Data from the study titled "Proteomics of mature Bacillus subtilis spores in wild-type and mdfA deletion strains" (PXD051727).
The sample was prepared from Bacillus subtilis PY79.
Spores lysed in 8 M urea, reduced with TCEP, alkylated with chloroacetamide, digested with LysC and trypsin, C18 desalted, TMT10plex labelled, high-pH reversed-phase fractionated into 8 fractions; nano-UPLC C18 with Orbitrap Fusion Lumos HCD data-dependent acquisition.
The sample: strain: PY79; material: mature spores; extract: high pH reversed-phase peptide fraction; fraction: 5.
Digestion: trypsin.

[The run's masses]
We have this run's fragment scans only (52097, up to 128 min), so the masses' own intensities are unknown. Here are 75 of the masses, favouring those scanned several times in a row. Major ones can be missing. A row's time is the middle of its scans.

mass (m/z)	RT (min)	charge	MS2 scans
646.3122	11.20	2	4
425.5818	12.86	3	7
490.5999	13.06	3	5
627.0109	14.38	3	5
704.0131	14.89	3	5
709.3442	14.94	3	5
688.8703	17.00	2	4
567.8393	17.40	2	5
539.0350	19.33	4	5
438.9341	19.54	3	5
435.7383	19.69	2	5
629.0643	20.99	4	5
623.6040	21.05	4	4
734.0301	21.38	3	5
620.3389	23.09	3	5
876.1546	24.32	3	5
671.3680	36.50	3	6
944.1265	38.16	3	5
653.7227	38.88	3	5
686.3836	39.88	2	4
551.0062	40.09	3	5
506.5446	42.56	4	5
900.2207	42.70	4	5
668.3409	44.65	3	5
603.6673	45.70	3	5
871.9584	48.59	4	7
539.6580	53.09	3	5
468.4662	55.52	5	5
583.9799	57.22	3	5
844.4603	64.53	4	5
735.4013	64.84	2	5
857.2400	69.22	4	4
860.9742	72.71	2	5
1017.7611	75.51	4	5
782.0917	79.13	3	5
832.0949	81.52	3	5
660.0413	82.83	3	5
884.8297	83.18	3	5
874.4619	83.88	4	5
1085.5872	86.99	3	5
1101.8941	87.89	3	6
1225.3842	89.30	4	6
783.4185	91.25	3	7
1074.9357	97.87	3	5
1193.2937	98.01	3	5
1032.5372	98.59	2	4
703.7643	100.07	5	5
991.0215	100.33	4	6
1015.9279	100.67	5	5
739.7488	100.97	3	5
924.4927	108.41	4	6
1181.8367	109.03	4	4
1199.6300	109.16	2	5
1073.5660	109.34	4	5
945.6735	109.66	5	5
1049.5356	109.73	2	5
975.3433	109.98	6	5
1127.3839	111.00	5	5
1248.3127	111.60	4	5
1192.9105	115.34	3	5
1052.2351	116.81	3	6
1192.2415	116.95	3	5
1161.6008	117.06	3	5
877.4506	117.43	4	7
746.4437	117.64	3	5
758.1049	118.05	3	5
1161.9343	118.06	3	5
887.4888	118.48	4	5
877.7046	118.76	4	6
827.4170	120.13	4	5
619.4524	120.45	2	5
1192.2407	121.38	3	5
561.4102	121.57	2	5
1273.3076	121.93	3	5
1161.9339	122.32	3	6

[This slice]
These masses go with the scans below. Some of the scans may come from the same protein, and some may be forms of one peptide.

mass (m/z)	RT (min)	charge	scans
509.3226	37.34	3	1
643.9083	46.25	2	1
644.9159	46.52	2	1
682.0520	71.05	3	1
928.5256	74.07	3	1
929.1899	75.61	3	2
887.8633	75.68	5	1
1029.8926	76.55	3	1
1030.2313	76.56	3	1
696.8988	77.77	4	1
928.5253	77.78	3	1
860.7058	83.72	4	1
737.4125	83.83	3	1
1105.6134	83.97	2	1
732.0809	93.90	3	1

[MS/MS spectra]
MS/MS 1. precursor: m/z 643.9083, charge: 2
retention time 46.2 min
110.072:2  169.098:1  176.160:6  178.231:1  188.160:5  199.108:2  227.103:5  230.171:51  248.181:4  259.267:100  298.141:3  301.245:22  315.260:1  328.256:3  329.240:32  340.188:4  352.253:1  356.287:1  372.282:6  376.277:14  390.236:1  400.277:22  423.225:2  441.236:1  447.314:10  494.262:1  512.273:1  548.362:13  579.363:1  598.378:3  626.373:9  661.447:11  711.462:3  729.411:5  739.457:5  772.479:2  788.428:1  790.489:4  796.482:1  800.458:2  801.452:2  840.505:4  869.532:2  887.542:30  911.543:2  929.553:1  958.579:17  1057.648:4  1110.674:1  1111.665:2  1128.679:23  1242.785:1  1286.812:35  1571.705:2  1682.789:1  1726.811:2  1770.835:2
Peptide call: (tmt)-VAPELTAK(tmt)
Confidence in the match: 0.99
Protein: Methionine-binding lipoprotein MetQ (metQ, O32167)
Assignments: 169.098 = int(AP), 199.108 = int(PE-CO), 227.103 = int(PE), 230.171 = tag ion, 298.141 = int(APE), 301.245 = a1, 329.240 = b1, 340.188 = int(PEL), 372.282 = a2, 376.277 = y1, 400.277 = b2, 441.236 = int(PELT), 447.314 = y2, 512.273 = int(PELTA), 548.362 = y3, 598.378 = a4, 626.373 = b4, 661.447 = y4, 711.462 = a5, 739.457 = b5, 772.479 = y5-H2O, 790.489 = y5, 840.505 = b6, 869.532 = y6-H2O, 887.542 = y6, 911.543 = b7, 958.579 = y7, 1286.812 = precursor

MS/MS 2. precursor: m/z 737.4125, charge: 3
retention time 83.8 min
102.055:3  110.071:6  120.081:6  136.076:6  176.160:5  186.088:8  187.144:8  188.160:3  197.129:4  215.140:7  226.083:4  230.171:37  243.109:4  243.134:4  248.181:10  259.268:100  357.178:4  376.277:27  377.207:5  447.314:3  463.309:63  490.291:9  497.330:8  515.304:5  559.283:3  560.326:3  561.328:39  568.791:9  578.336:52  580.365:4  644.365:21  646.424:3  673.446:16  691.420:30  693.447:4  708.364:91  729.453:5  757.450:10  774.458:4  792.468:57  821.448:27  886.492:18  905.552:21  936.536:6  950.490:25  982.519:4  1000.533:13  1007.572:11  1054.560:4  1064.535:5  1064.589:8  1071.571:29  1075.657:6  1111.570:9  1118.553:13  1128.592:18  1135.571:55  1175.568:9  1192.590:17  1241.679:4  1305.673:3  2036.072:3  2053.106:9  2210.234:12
Peptide call: (tmt)-M(ox)LAM(ox)LENAGLITLDSK(tmt)
Confidence in the match: 0.99
Protein: Methionine-binding lipoprotein MetQ (metQ, O32167)
Assignments: 102.055 = immonium E, 186.088 = int(NA), 187.144 = int(IT-CO), 197.129 = int(IT-H2O), 215.140 = int(IT), 230.171 = tag ion, 243.109 = int(NAG), 243.134 = int(LE), 357.178 = int(LEN), 376.277 = y1, 377.207 = b1, 463.309 = y2, 490.291 = b2, 497.330 = b3-CH4SO, 560.326 = y3-H2O, 561.328 = b3, 578.336 = y3, 644.365 = b4-CH4SO, 691.420 = y4, 708.364 = b4, 757.450 = b5-CH4SO, 774.458 = y5-H2O, 792.468 = y5, 821.448 = b5, 886.492 = b6-CH4SO, 905.552 = y6, 950.490 = b6, 1000.533 = b7-CH4SO, 1064.535 = b7, 1071.571 = b8-CH4SO, 1075.657 = y8, 1118.553 = b8-NH3, 1128.592 = b9-CH4SO, 1135.571 = b8, 1175.568 = b9-NH3, 1192.590 = b9, 1241.679 = b10-CH4SO, 1305.673 = b10, 2210.234 = precursor

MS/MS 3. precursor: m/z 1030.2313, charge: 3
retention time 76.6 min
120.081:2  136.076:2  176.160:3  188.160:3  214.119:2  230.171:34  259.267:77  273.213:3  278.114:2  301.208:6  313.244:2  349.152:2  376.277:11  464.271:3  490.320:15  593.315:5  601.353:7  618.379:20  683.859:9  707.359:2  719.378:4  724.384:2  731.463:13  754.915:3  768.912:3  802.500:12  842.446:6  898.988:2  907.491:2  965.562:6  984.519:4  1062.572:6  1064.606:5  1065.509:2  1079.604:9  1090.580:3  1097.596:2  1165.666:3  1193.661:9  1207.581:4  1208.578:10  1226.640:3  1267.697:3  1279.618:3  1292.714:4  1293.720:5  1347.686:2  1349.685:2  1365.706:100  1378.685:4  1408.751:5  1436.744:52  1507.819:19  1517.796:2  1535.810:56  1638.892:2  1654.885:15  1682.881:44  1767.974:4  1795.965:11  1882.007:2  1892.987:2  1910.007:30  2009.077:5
Peptide call: (tmt)-AYENK(tmt)EGDAVFINVNYAIQNK(tmt) picked at isotope +1
Confidence in the match: 0.99
Protein: Methionine-binding lipoprotein MetQ (metQ, O32167)
Assignments: 120.081 = immonium F, 136.076 = immonium Y, 214.119 = int(NV), 230.171 = tag ion, 273.213 = a1, 278.114 = int(NY), 301.208 = b1, 349.152 = int(NYA), 376.277 = y1, 464.271 = b2, 490.320 = y2, 593.315 = b3, 601.353 = y3-NH3, 618.379 = y3, 707.359 = b4, 731.463 = y4, 802.500 = y5, 965.562 = y6, 1062.572 = y7-NH3, 1064.606 = b5, 1079.604 = y7, 1165.666 = a6, 1193.661 = b6, 1226.640 = b18-H2O++, 1292.714 = y9, 1293.720 = y9 isotope, 1347.686 = b8-H2O, 1365.706 = b8, 1408.751 = a9, 1436.744 = b9, 1507.819 = a10, 1517.796 = b10-H2O, 1535.810 = b10, 1654.885 = a11, 1682.881 = b11, 1767.974 = a12, 1795.965 = b12, 1882.007 = a13, 1892.987 = b13-NH3, 1910.007 = b13, 2009.077 = b14

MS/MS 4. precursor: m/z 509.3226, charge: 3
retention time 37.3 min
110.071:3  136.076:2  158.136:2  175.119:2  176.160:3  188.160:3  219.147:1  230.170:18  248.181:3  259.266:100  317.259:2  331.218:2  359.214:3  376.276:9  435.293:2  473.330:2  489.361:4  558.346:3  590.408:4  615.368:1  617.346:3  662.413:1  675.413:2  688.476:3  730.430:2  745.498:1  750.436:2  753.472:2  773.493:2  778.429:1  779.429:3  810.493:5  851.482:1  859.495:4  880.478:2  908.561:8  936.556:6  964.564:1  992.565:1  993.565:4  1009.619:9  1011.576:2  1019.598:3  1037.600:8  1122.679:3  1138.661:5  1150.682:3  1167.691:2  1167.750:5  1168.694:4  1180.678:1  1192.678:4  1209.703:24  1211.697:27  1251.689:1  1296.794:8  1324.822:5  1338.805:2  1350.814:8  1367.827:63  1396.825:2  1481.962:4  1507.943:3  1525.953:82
Peptide call: (tmt)-EK(tmt)GYTLK(tmt)
Confidence in the match: 0.90
Protein: Methionine-binding lipoprotein MetQ (metQ, O32167)
Assignments: 136.076 = immonium Y, 230.170 = tag ion, 331.218 = a1, 359.214 = b1, 376.276 = y1, 489.361 = y2, 590.408 = y3, 688.476 = a2, 745.498 = a3, 753.472 = y4, 773.493 = b3, 810.493 = y5, 908.561 = a4, 936.556 = b4, 1019.598 = b5-H2O, 1037.600 = b5, 1150.682 = b6, 1167.750 = y6, 1525.953 = precursor

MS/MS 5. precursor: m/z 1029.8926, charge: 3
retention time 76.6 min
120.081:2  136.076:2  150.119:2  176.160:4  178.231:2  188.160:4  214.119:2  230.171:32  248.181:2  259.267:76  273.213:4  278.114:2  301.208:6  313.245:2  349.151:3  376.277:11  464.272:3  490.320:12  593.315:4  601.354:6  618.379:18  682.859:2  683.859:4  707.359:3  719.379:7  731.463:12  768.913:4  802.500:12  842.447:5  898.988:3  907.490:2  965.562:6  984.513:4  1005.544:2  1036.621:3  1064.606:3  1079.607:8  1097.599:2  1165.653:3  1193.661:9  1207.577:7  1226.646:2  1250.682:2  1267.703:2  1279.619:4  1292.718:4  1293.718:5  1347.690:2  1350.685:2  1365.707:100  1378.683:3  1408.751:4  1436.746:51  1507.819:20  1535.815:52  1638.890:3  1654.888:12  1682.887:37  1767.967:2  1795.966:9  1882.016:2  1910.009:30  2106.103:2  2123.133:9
Peptide call: (tmt)-AYENK(tmt)EGDAVFINVNYAIQNK(tmt)
Confidence in the match: 0.99
Protein: Methionine-binding lipoprotein MetQ (metQ, O32167)
Assignments: 120.081 = immonium F, 136.076 = immonium Y, 214.119 = int(NV), 230.171 = tag ion, 273.213 = a1, 278.114 = int(NY), 301.208 = b1, 349.151 = int(NYA), 376.277 = y1, 464.272 = b2, 490.320 = y2, 593.315 = b3, 601.354 = y3-NH3, 618.379 = y3, 707.359 = b4, 731.463 = y4, 802.500 = y5, 965.562 = y6, 1079.607 = y7, 1193.661 = b6, 1226.646 = b18-H2O++, 1250.682 = b7, 1292.718 = y9, 1293.718 = y9 isotope, 1347.690 = b8-H2O, 1365.707 = b8, 1408.751 = a9, 1436.746 = b9, 1507.819 = a10, 1535.815 = b10, 1654.888 = a11, 1682.887 = b11, 1767.967 = a12, 1795.966 = b12, 1882.016 = a13, 1910.009 = b13, 2106.103 = b15-NH3, 2123.133 = b15

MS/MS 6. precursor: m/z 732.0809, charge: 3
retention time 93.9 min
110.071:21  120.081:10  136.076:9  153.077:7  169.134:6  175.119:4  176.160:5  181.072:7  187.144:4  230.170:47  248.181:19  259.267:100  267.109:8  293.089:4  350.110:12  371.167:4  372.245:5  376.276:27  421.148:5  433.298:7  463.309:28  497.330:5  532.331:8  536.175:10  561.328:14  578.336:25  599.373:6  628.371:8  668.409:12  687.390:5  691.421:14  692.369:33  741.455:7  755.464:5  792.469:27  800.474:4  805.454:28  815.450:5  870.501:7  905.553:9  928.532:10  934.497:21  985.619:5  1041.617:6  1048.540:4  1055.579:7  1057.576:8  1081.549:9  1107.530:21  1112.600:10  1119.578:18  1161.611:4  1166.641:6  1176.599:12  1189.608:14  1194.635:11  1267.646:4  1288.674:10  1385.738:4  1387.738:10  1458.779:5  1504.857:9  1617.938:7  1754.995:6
Against scan 2, the neutral mass is about 15.99 Da lighter. Recurring here: scan 2's b3, y1, y2, y3, y4, y5 and y6. Shifted by that mass: scan 2's b4 to 692.369, b5 to 805.454, b6 to 934.497, b7 to 1048.540, b8 to 1119.578.
Peptide call: (tmt)-M(ox)LAMLENAGLITLDSK(tmt)
Confidence in the match: 0.98
Protein: Methionine-binding lipoprotein MetQ (metQ, O32167)
Assignments: 230.170 = tag ion, 376.276 = y1, 463.309 = y2, 497.330 = b3-CH4SO, 561.328 = b3, 578.336 = y3, 628.371 = b4-CH4SO, 691.421 = y4, 692.369 = b4, 741.455 = b5-CH4SO, 792.469 = y5, 805.454 = b5, 870.501 = b6-CH4SO, 905.553 = y6, 934.497 = b6, 1048.540 = b7, 1055.579 = b8-CH4SO, 1112.600 = b9-CH4SO, 1119.578 = b8, 1176.599 = b9, 1385.738 = b11-NH3

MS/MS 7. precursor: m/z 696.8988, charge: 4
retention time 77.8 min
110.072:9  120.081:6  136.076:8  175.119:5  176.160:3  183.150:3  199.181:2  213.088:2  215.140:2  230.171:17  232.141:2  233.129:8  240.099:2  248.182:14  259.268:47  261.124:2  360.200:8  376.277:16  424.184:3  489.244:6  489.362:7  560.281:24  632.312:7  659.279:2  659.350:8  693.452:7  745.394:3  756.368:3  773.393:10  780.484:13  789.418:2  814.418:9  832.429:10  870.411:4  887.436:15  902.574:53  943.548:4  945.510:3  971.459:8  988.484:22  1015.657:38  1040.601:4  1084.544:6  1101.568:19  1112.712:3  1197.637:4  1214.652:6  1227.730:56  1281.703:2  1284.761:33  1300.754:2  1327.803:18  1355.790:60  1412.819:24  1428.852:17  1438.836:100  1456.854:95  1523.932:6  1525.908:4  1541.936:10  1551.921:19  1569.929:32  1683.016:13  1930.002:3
Peptide call: (tmt)-SLK(tmt)DLPDGATIILTNNVAEQGR picked at isotope +1
Confidence in the match: 0.99
Protein: Methionine-binding lipoprotein MetQ (metQ, O32167)
Assignments: 175.119 = y1, 213.088 = int(PD), 215.140 = int(TI), 230.171 = tag ion, 232.141 = y2, 360.200 = y3, 489.244 = y4, 560.281 = y5, 659.350 = y6, 756.368 = y7-NH3, 773.393 = y7, 870.411 = y8-NH3, 887.436 = y8, 902.574 = b4, 971.459 = y9-NH3, 988.484 = y9, 1015.657 = b5, 1084.544 = y10-NH3, 1101.568 = y10, 1112.712 = b6, 1197.637 = y11-NH3, 1214.652 = y11, 1227.730 = b7, 1284.761 = b8, 1327.803 = a9, 1355.790 = b9, 1428.852 = a10, 1438.836 = b10-H2O, 1456.854 = b10, 1541.936 = a11, 1551.921 = b11-H2O, 1569.929 = b11, 1683.016 = b12

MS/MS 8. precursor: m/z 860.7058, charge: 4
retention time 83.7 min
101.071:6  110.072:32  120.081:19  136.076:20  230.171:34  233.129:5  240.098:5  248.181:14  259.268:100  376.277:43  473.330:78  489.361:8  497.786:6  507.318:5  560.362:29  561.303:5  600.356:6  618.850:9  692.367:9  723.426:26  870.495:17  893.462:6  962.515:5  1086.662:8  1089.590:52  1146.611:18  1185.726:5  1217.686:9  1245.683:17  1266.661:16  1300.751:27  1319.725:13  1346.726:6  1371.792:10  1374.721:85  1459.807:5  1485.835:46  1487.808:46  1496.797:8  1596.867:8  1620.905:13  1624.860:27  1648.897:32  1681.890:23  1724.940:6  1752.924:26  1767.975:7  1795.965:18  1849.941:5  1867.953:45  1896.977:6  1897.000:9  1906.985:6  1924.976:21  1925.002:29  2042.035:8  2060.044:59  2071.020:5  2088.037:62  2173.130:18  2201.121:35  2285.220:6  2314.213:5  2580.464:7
Peptide call: (tmt)-ALADK(tmt)EVDANYFQHIPYLEQEMK(tmt)
Confidence in the match: 0.99
Protein: Methionine-binding lipoprotein MetQ (metQ, O32167)
Assignments: 101.071 = immonium Q, 110.072 = immonium H, 120.081 = immonium F, 136.076 = immonium Y, 230.171 = tag ion, 376.277 = y1, 507.318 = y2, 600.356 = b4, 893.462 = y5, 962.515 = b13++, 1086.662 = b6, 1185.726 = b7, 1266.661 = y8, 1300.751 = b8, 1371.792 = b9, 1485.835 = b10, 1620.905 = a11, 1648.897 = b11, 1767.975 = a12, 1795.965 = b12, 1906.985 = b13-NH3

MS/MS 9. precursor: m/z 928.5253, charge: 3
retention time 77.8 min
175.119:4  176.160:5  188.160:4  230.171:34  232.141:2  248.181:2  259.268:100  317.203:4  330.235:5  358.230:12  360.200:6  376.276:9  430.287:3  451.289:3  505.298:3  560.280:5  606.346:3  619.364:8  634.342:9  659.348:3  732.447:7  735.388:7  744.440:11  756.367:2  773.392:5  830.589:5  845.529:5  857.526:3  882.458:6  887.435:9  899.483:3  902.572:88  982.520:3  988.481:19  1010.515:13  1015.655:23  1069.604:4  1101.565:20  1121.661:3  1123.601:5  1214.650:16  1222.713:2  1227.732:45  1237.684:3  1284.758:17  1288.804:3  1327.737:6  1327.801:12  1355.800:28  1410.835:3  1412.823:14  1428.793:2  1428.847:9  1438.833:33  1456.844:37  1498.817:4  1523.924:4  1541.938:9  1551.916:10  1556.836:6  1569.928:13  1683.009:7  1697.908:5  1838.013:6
Peptide call: (tmt)-SLK(tmt)DLPDGATIILTNNVAEQGR
Confidence in the match: 0.99
Protein: Methionine-binding lipoprotein MetQ (metQ, O32167)
Assignments: 175.119 = y1, 230.171 = tag ion, 232.141 = y2, 317.203 = b1, 360.200 = y3, 430.287 = b2, 560.280 = y5, 659.348 = y6, 756.367 = y7-NH3, 773.392 = y7, 887.435 = y8, 902.572 = b4, 988.481 = y9, 1015.655 = b5, 1101.565 = y10, 1214.650 = y11, 1227.732 = b7, 1284.758 = b8, 1327.737 = y12, 1327.801 = a9, 1355.800 = b9, 1428.793 = y13, 1428.847 = a10, 1438.833 = b10-H2O, 1456.844 = b10, 1541.938 = a11, 1551.916 = b11-H2O, 1556.836 = y15, 1569.928 = b11, 1683.009 = b12

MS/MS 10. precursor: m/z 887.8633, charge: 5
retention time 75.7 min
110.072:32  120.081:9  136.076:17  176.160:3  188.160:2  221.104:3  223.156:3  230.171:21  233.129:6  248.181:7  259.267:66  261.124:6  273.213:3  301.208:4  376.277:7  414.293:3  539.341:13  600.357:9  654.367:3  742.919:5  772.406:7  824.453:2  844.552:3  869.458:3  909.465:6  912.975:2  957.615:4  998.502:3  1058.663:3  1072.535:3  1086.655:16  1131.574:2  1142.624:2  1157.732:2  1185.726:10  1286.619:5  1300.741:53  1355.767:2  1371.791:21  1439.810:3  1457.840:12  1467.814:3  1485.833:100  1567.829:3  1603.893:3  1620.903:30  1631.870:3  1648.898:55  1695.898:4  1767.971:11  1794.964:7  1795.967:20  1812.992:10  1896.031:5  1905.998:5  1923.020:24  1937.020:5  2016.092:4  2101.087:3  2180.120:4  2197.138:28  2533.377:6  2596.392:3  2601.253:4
Compared with scan 8, this peptide measures about 995.49 Da heavier. Recurring here: scan 8's b4, b6, b7, b9, b10, b11, b12 and y1.
Peptide call: (tmt)-ALADK(tmt)EVDANYFQHIPYLEQEM(ox)K(tmt)ENTDYK(tmt)
Confidence in the match: 0.99
Protein: Methionine-binding lipoprotein MetQ (metQ, O32167)
Assignments: 110.072 = immonium H, 120.081 = immonium F, 136.076 = immonium Y, 230.171 = tag ion, 233.129 = int(PY-CO), 261.124 = int(PY), 273.213 = a1, 301.208 = b1, 376.277 = y1, 414.293 = b2, 539.341 = y2, 600.357 = b4, 654.367 = y3, 869.458 = y5, 957.615 = b5, 998.502 = y6, 1058.663 = a6, 1086.655 = b6, 1131.574 = y14++, 1157.732 = a7, 1185.726 = b7, 1355.767 = y7, 1371.791 = b9, 1457.840 = a10, 1467.814 = b10-H2O, 1485.833 = b10, 1620.903 = a11, 1631.870 = b11-NH3, 1648.898 = b11, 1695.898 = y10-CH4SO, 1767.971 = a12, 1795.967 = b12, 2101.087 = y13-CH4SO

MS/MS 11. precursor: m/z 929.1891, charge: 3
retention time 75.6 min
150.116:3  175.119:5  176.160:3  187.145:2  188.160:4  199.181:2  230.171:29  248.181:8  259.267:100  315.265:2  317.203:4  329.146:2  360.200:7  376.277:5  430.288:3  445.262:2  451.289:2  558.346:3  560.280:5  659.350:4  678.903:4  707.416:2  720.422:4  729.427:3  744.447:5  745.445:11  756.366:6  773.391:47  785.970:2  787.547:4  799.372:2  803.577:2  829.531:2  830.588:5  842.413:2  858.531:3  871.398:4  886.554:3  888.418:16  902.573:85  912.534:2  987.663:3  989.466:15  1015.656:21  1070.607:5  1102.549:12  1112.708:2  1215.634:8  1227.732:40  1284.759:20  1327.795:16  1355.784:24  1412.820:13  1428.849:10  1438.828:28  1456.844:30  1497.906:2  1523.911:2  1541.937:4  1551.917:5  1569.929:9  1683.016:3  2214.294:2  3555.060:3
Peptide call: (tmt)-SLK(tmt)DLPDGATIILTN(deam)NVAEQGR picked at isotope +1
Confidence in the match: 0.90
Protein: Methionine-binding lipoprotein MetQ (metQ, O32167)
Assignments: 175.119 = y1, 230.171 = tag ion, 317.203 = b1, 329.146 = int(N(deam)NV), 360.200 = y3, 430.288 = b2, 560.280 = y5, 659.350 = y6, 756.366 = y7-NH3, 773.391 = y7, 787.547 = b3, 871.398 = y8-NH3, 888.418 = y8, 902.573 = b4, 987.663 = a5, 989.466 = y9, 1015.656 = b5, 1102.549 = y10, 1112.708 = b6, 1215.634 = y11, 1227.732 = b7, 1284.759 = b8, 1327.795 = a9, 1355.784 = b9, 1428.849 = a10, 1438.828 = b10-H2O, 1456.844 = b10, 1541.937 = a11, 1551.917 = b11-H2O, 1569.929 = b11, 1683.016 = b12

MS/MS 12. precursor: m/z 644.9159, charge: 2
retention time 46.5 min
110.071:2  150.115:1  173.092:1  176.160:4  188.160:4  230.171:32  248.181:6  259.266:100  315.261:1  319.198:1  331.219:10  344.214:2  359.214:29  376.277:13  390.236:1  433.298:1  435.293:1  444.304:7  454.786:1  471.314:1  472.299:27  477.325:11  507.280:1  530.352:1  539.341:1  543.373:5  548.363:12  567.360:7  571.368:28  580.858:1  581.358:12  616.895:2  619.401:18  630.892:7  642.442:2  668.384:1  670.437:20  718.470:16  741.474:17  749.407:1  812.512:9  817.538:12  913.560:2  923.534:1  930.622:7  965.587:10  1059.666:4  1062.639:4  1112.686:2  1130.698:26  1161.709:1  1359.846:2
Peptide call: (tmt)-EIVVAATK(tmt)
Confidence in the match: 0.99
Protein: Methionine-binding lipoprotein MetQ (metQ, O32167)
Assignments: 173.092 = int(AT), 230.171 = tag ion, 331.219 = a1, 359.214 = b1, 376.277 = y1, 444.304 = a2, 472.299 = b2, 477.325 = y2, 530.352 = y3-H2O, 543.373 = a3, 548.363 = y3, 571.368 = b3, 619.401 = y4, 642.442 = a4, 670.437 = b4, 718.470 = y5, 741.474 = b5, 812.512 = b6, 817.538 = y6, 913.560 = b7, 930.622 = y7

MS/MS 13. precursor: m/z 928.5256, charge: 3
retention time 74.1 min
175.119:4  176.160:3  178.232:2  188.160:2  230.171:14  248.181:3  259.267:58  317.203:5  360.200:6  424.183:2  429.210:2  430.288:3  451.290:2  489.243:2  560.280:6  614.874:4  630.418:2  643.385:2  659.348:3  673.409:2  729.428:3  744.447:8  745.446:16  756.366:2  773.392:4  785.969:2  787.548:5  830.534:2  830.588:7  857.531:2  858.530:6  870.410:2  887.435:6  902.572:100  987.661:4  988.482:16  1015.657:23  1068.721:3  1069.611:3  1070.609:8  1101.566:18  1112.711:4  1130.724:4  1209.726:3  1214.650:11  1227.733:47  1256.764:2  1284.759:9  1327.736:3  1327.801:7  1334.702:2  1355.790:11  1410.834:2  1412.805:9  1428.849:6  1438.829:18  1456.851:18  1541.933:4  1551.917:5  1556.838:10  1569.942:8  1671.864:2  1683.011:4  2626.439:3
Same precursor as scan 9, but 4 min earlier. Recurring here: that scan's y6, y7, y8, y9, y10, y11, y12 and y15.
Peptide call: (tmt)-SLK(tmt)DLPDGATIILTNNVAEQGR
Confidence in the match: 0.99
Protein: Methionine-binding lipoprotein MetQ (metQ, O32167)
Assignments: 175.119 = y1, 230.171 = tag ion, 317.203 = b1, 360.200 = y3, 429.210 = int(TNNV), 430.288 = b2, 489.243 = y4, 560.280 = y5, 659.348 = y6, 756.366 = y7-NH3, 773.392 = y7, 787.548 = b3, 870.410 = y8-NH3, 887.435 = y8, 902.572 = b4, 987.661 = a5, 988.482 = y9, 1015.657 = b5, 1101.566 = y10, 1112.711 = b6, 1209.726 = b7-H2O, 1214.650 = y11, 1227.733 = b7, 1256.764 = a8, 1284.759 = b8, 1327.736 = y12, 1327.801 = a9, 1355.790 = b9, 1428.849 = a10, 1438.829 = b10-H2O, 1456.851 = b10, 1541.933 = a11, 1551.917 = b11-H2O, 1556.838 = y15, 1569.942 = b11, 1671.864 = y16, 1683.011 = b12

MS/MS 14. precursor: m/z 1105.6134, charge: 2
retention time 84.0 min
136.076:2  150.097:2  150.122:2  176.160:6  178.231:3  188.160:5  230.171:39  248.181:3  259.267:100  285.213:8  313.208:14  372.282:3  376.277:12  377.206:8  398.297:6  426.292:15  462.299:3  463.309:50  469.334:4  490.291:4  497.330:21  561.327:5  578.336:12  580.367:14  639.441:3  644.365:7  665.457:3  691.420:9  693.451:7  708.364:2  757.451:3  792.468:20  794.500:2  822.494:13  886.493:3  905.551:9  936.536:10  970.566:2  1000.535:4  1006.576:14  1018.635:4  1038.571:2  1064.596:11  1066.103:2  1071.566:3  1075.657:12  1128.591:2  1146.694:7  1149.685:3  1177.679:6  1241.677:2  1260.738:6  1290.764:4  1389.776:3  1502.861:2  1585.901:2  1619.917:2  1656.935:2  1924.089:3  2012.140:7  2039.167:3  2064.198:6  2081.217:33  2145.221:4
Same neutral mass as scan 2, at another charge and at about the same time. Recurring here: scan 2's b4, y1, y2, y3, y4, y5, y6 and y8.
Peptide call: (tmt)-M(ox)LAM(ox)LENAGLITLDSK(tmt)
Confidence in the match: 0.99
Protein: Methionine-binding lipoprotein MetQ (metQ, O32167)
Assignments: 230.171 = tag ion, 376.277 = y1, 377.206 = b1, 426.292 = b2-CH4SO, 462.299 = a2, 463.309 = y2, 490.291 = b2, 497.330 = b3-CH4SO, 561.327 = b3, 578.336 = y3, 644.365 = b4-CH4SO, 691.420 = y4, 708.364 = b4, 757.451 = b5-CH4SO, 792.468 = y5, 886.493 = b6-CH4SO, 905.551 = y6, 1000.535 = b7-CH4SO, 1018.635 = y7, 1071.566 = b8-CH4SO, 1075.657 = y8, 1128.591 = b9-CH4SO, 1146.694 = y9, 1241.677 = b10-CH4SO, 1260.738 = y10, 1389.776 = y11, 1502.861 = y12, 1585.901 = y13-CH4SO, 1656.935 = y14-CH4SO

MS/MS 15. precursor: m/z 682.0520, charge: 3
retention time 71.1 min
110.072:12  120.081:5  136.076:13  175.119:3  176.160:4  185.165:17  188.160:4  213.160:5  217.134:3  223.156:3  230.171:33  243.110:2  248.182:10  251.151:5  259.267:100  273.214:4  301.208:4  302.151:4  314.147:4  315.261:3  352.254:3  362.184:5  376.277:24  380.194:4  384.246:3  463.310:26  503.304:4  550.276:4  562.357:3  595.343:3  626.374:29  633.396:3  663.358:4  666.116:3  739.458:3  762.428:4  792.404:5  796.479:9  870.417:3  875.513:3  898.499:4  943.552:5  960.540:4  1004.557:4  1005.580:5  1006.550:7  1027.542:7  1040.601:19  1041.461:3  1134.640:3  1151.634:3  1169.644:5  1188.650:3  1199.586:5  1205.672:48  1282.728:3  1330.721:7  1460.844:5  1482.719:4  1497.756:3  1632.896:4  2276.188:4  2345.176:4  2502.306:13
Peptide call: LVNAGAVHLEPFGIYSK(tmt)
Confidence in the match: 0.99
Protein: Methionine-binding lipoprotein MetQ (metQ, O32167)
Assignments: 110.072 = immonium H, 120.081 = immonium F, 136.076 = immonium Y, 185.165 = a2, 213.160 = b2, 223.156 = y2-H2O++, 230.171 = tag ion, 243.110 = int(NAG), 302.151 = int(PFG), 314.147 = int(NAGA), 362.184 = int(HLE-H2O), 376.277 = y1, 380.194 = int(HLE), 463.310 = y2, 626.374 = y3, 739.458 = y4, 762.428 = b8, 796.479 = y5, 875.513 = b9, 943.552 = y6, 1004.557 = b10, 1040.601 = y7, 1151.634 = y8-H2O, 1169.644 = y8, 1282.728 = y9

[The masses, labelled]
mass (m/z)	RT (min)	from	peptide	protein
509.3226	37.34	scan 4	(tmt)-EK(tmt)GYTLK(tmt)	metQ
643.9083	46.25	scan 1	(tmt)-VAPELTAK(tmt)	metQ
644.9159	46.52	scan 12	(tmt)-EIVVAATK(tmt)	metQ
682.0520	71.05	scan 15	LVNAGAVHLEPFGIYSK(tmt)	metQ
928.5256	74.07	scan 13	(tmt)-SLK(tmt)DLPDGATIILTNNVAEQGR	metQ
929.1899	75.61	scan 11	(tmt)-SLK(tmt)DLPDGATIILTN(deam)NVAEQGR picked at isotope +1	metQ
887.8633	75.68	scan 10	(tmt)-ALADK(tmt)EVDANYFQHIPYLEQEM(ox)K(tmt)ENTDYK(tmt)	metQ
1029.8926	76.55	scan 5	(tmt)-AYENK(tmt)EGDAVFINVNYAIQNK(tmt)	metQ
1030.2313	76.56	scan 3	(tmt)-AYENK(tmt)EGDAVFINVNYAIQNK(tmt) picked at isotope +1	metQ
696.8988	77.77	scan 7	(tmt)-SLK(tmt)DLPDGATIILTNNVAEQGR picked at isotope +1	metQ
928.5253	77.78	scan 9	(tmt)-SLK(tmt)DLPDGATIILTNNVAEQGR	metQ
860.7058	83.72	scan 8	(tmt)-ALADK(tmt)EVDANYFQHIPYLEQEMK(tmt)	metQ
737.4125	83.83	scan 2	(tmt)-M(ox)LAM(ox)LENAGLITLDSK(tmt)	metQ
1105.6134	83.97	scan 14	(tmt)-M(ox)LAM(ox)LENAGLITLDSK(tmt)	metQ
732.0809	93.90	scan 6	(tmt)-M(ox)LAMLENAGLITLDSK(tmt)	metQ

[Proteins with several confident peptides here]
- Scans 1, 2, 3, 4, 5, 6, 7, 8, 9, 10, 11, 12, 13, 14 and 15: 9 peptides of Methionine-binding lipoprotein MetQ (metQ, O32167). These scans cover residues 32-39, 55-61, 74-119, 123-160 and 183-211 of its 274 residues.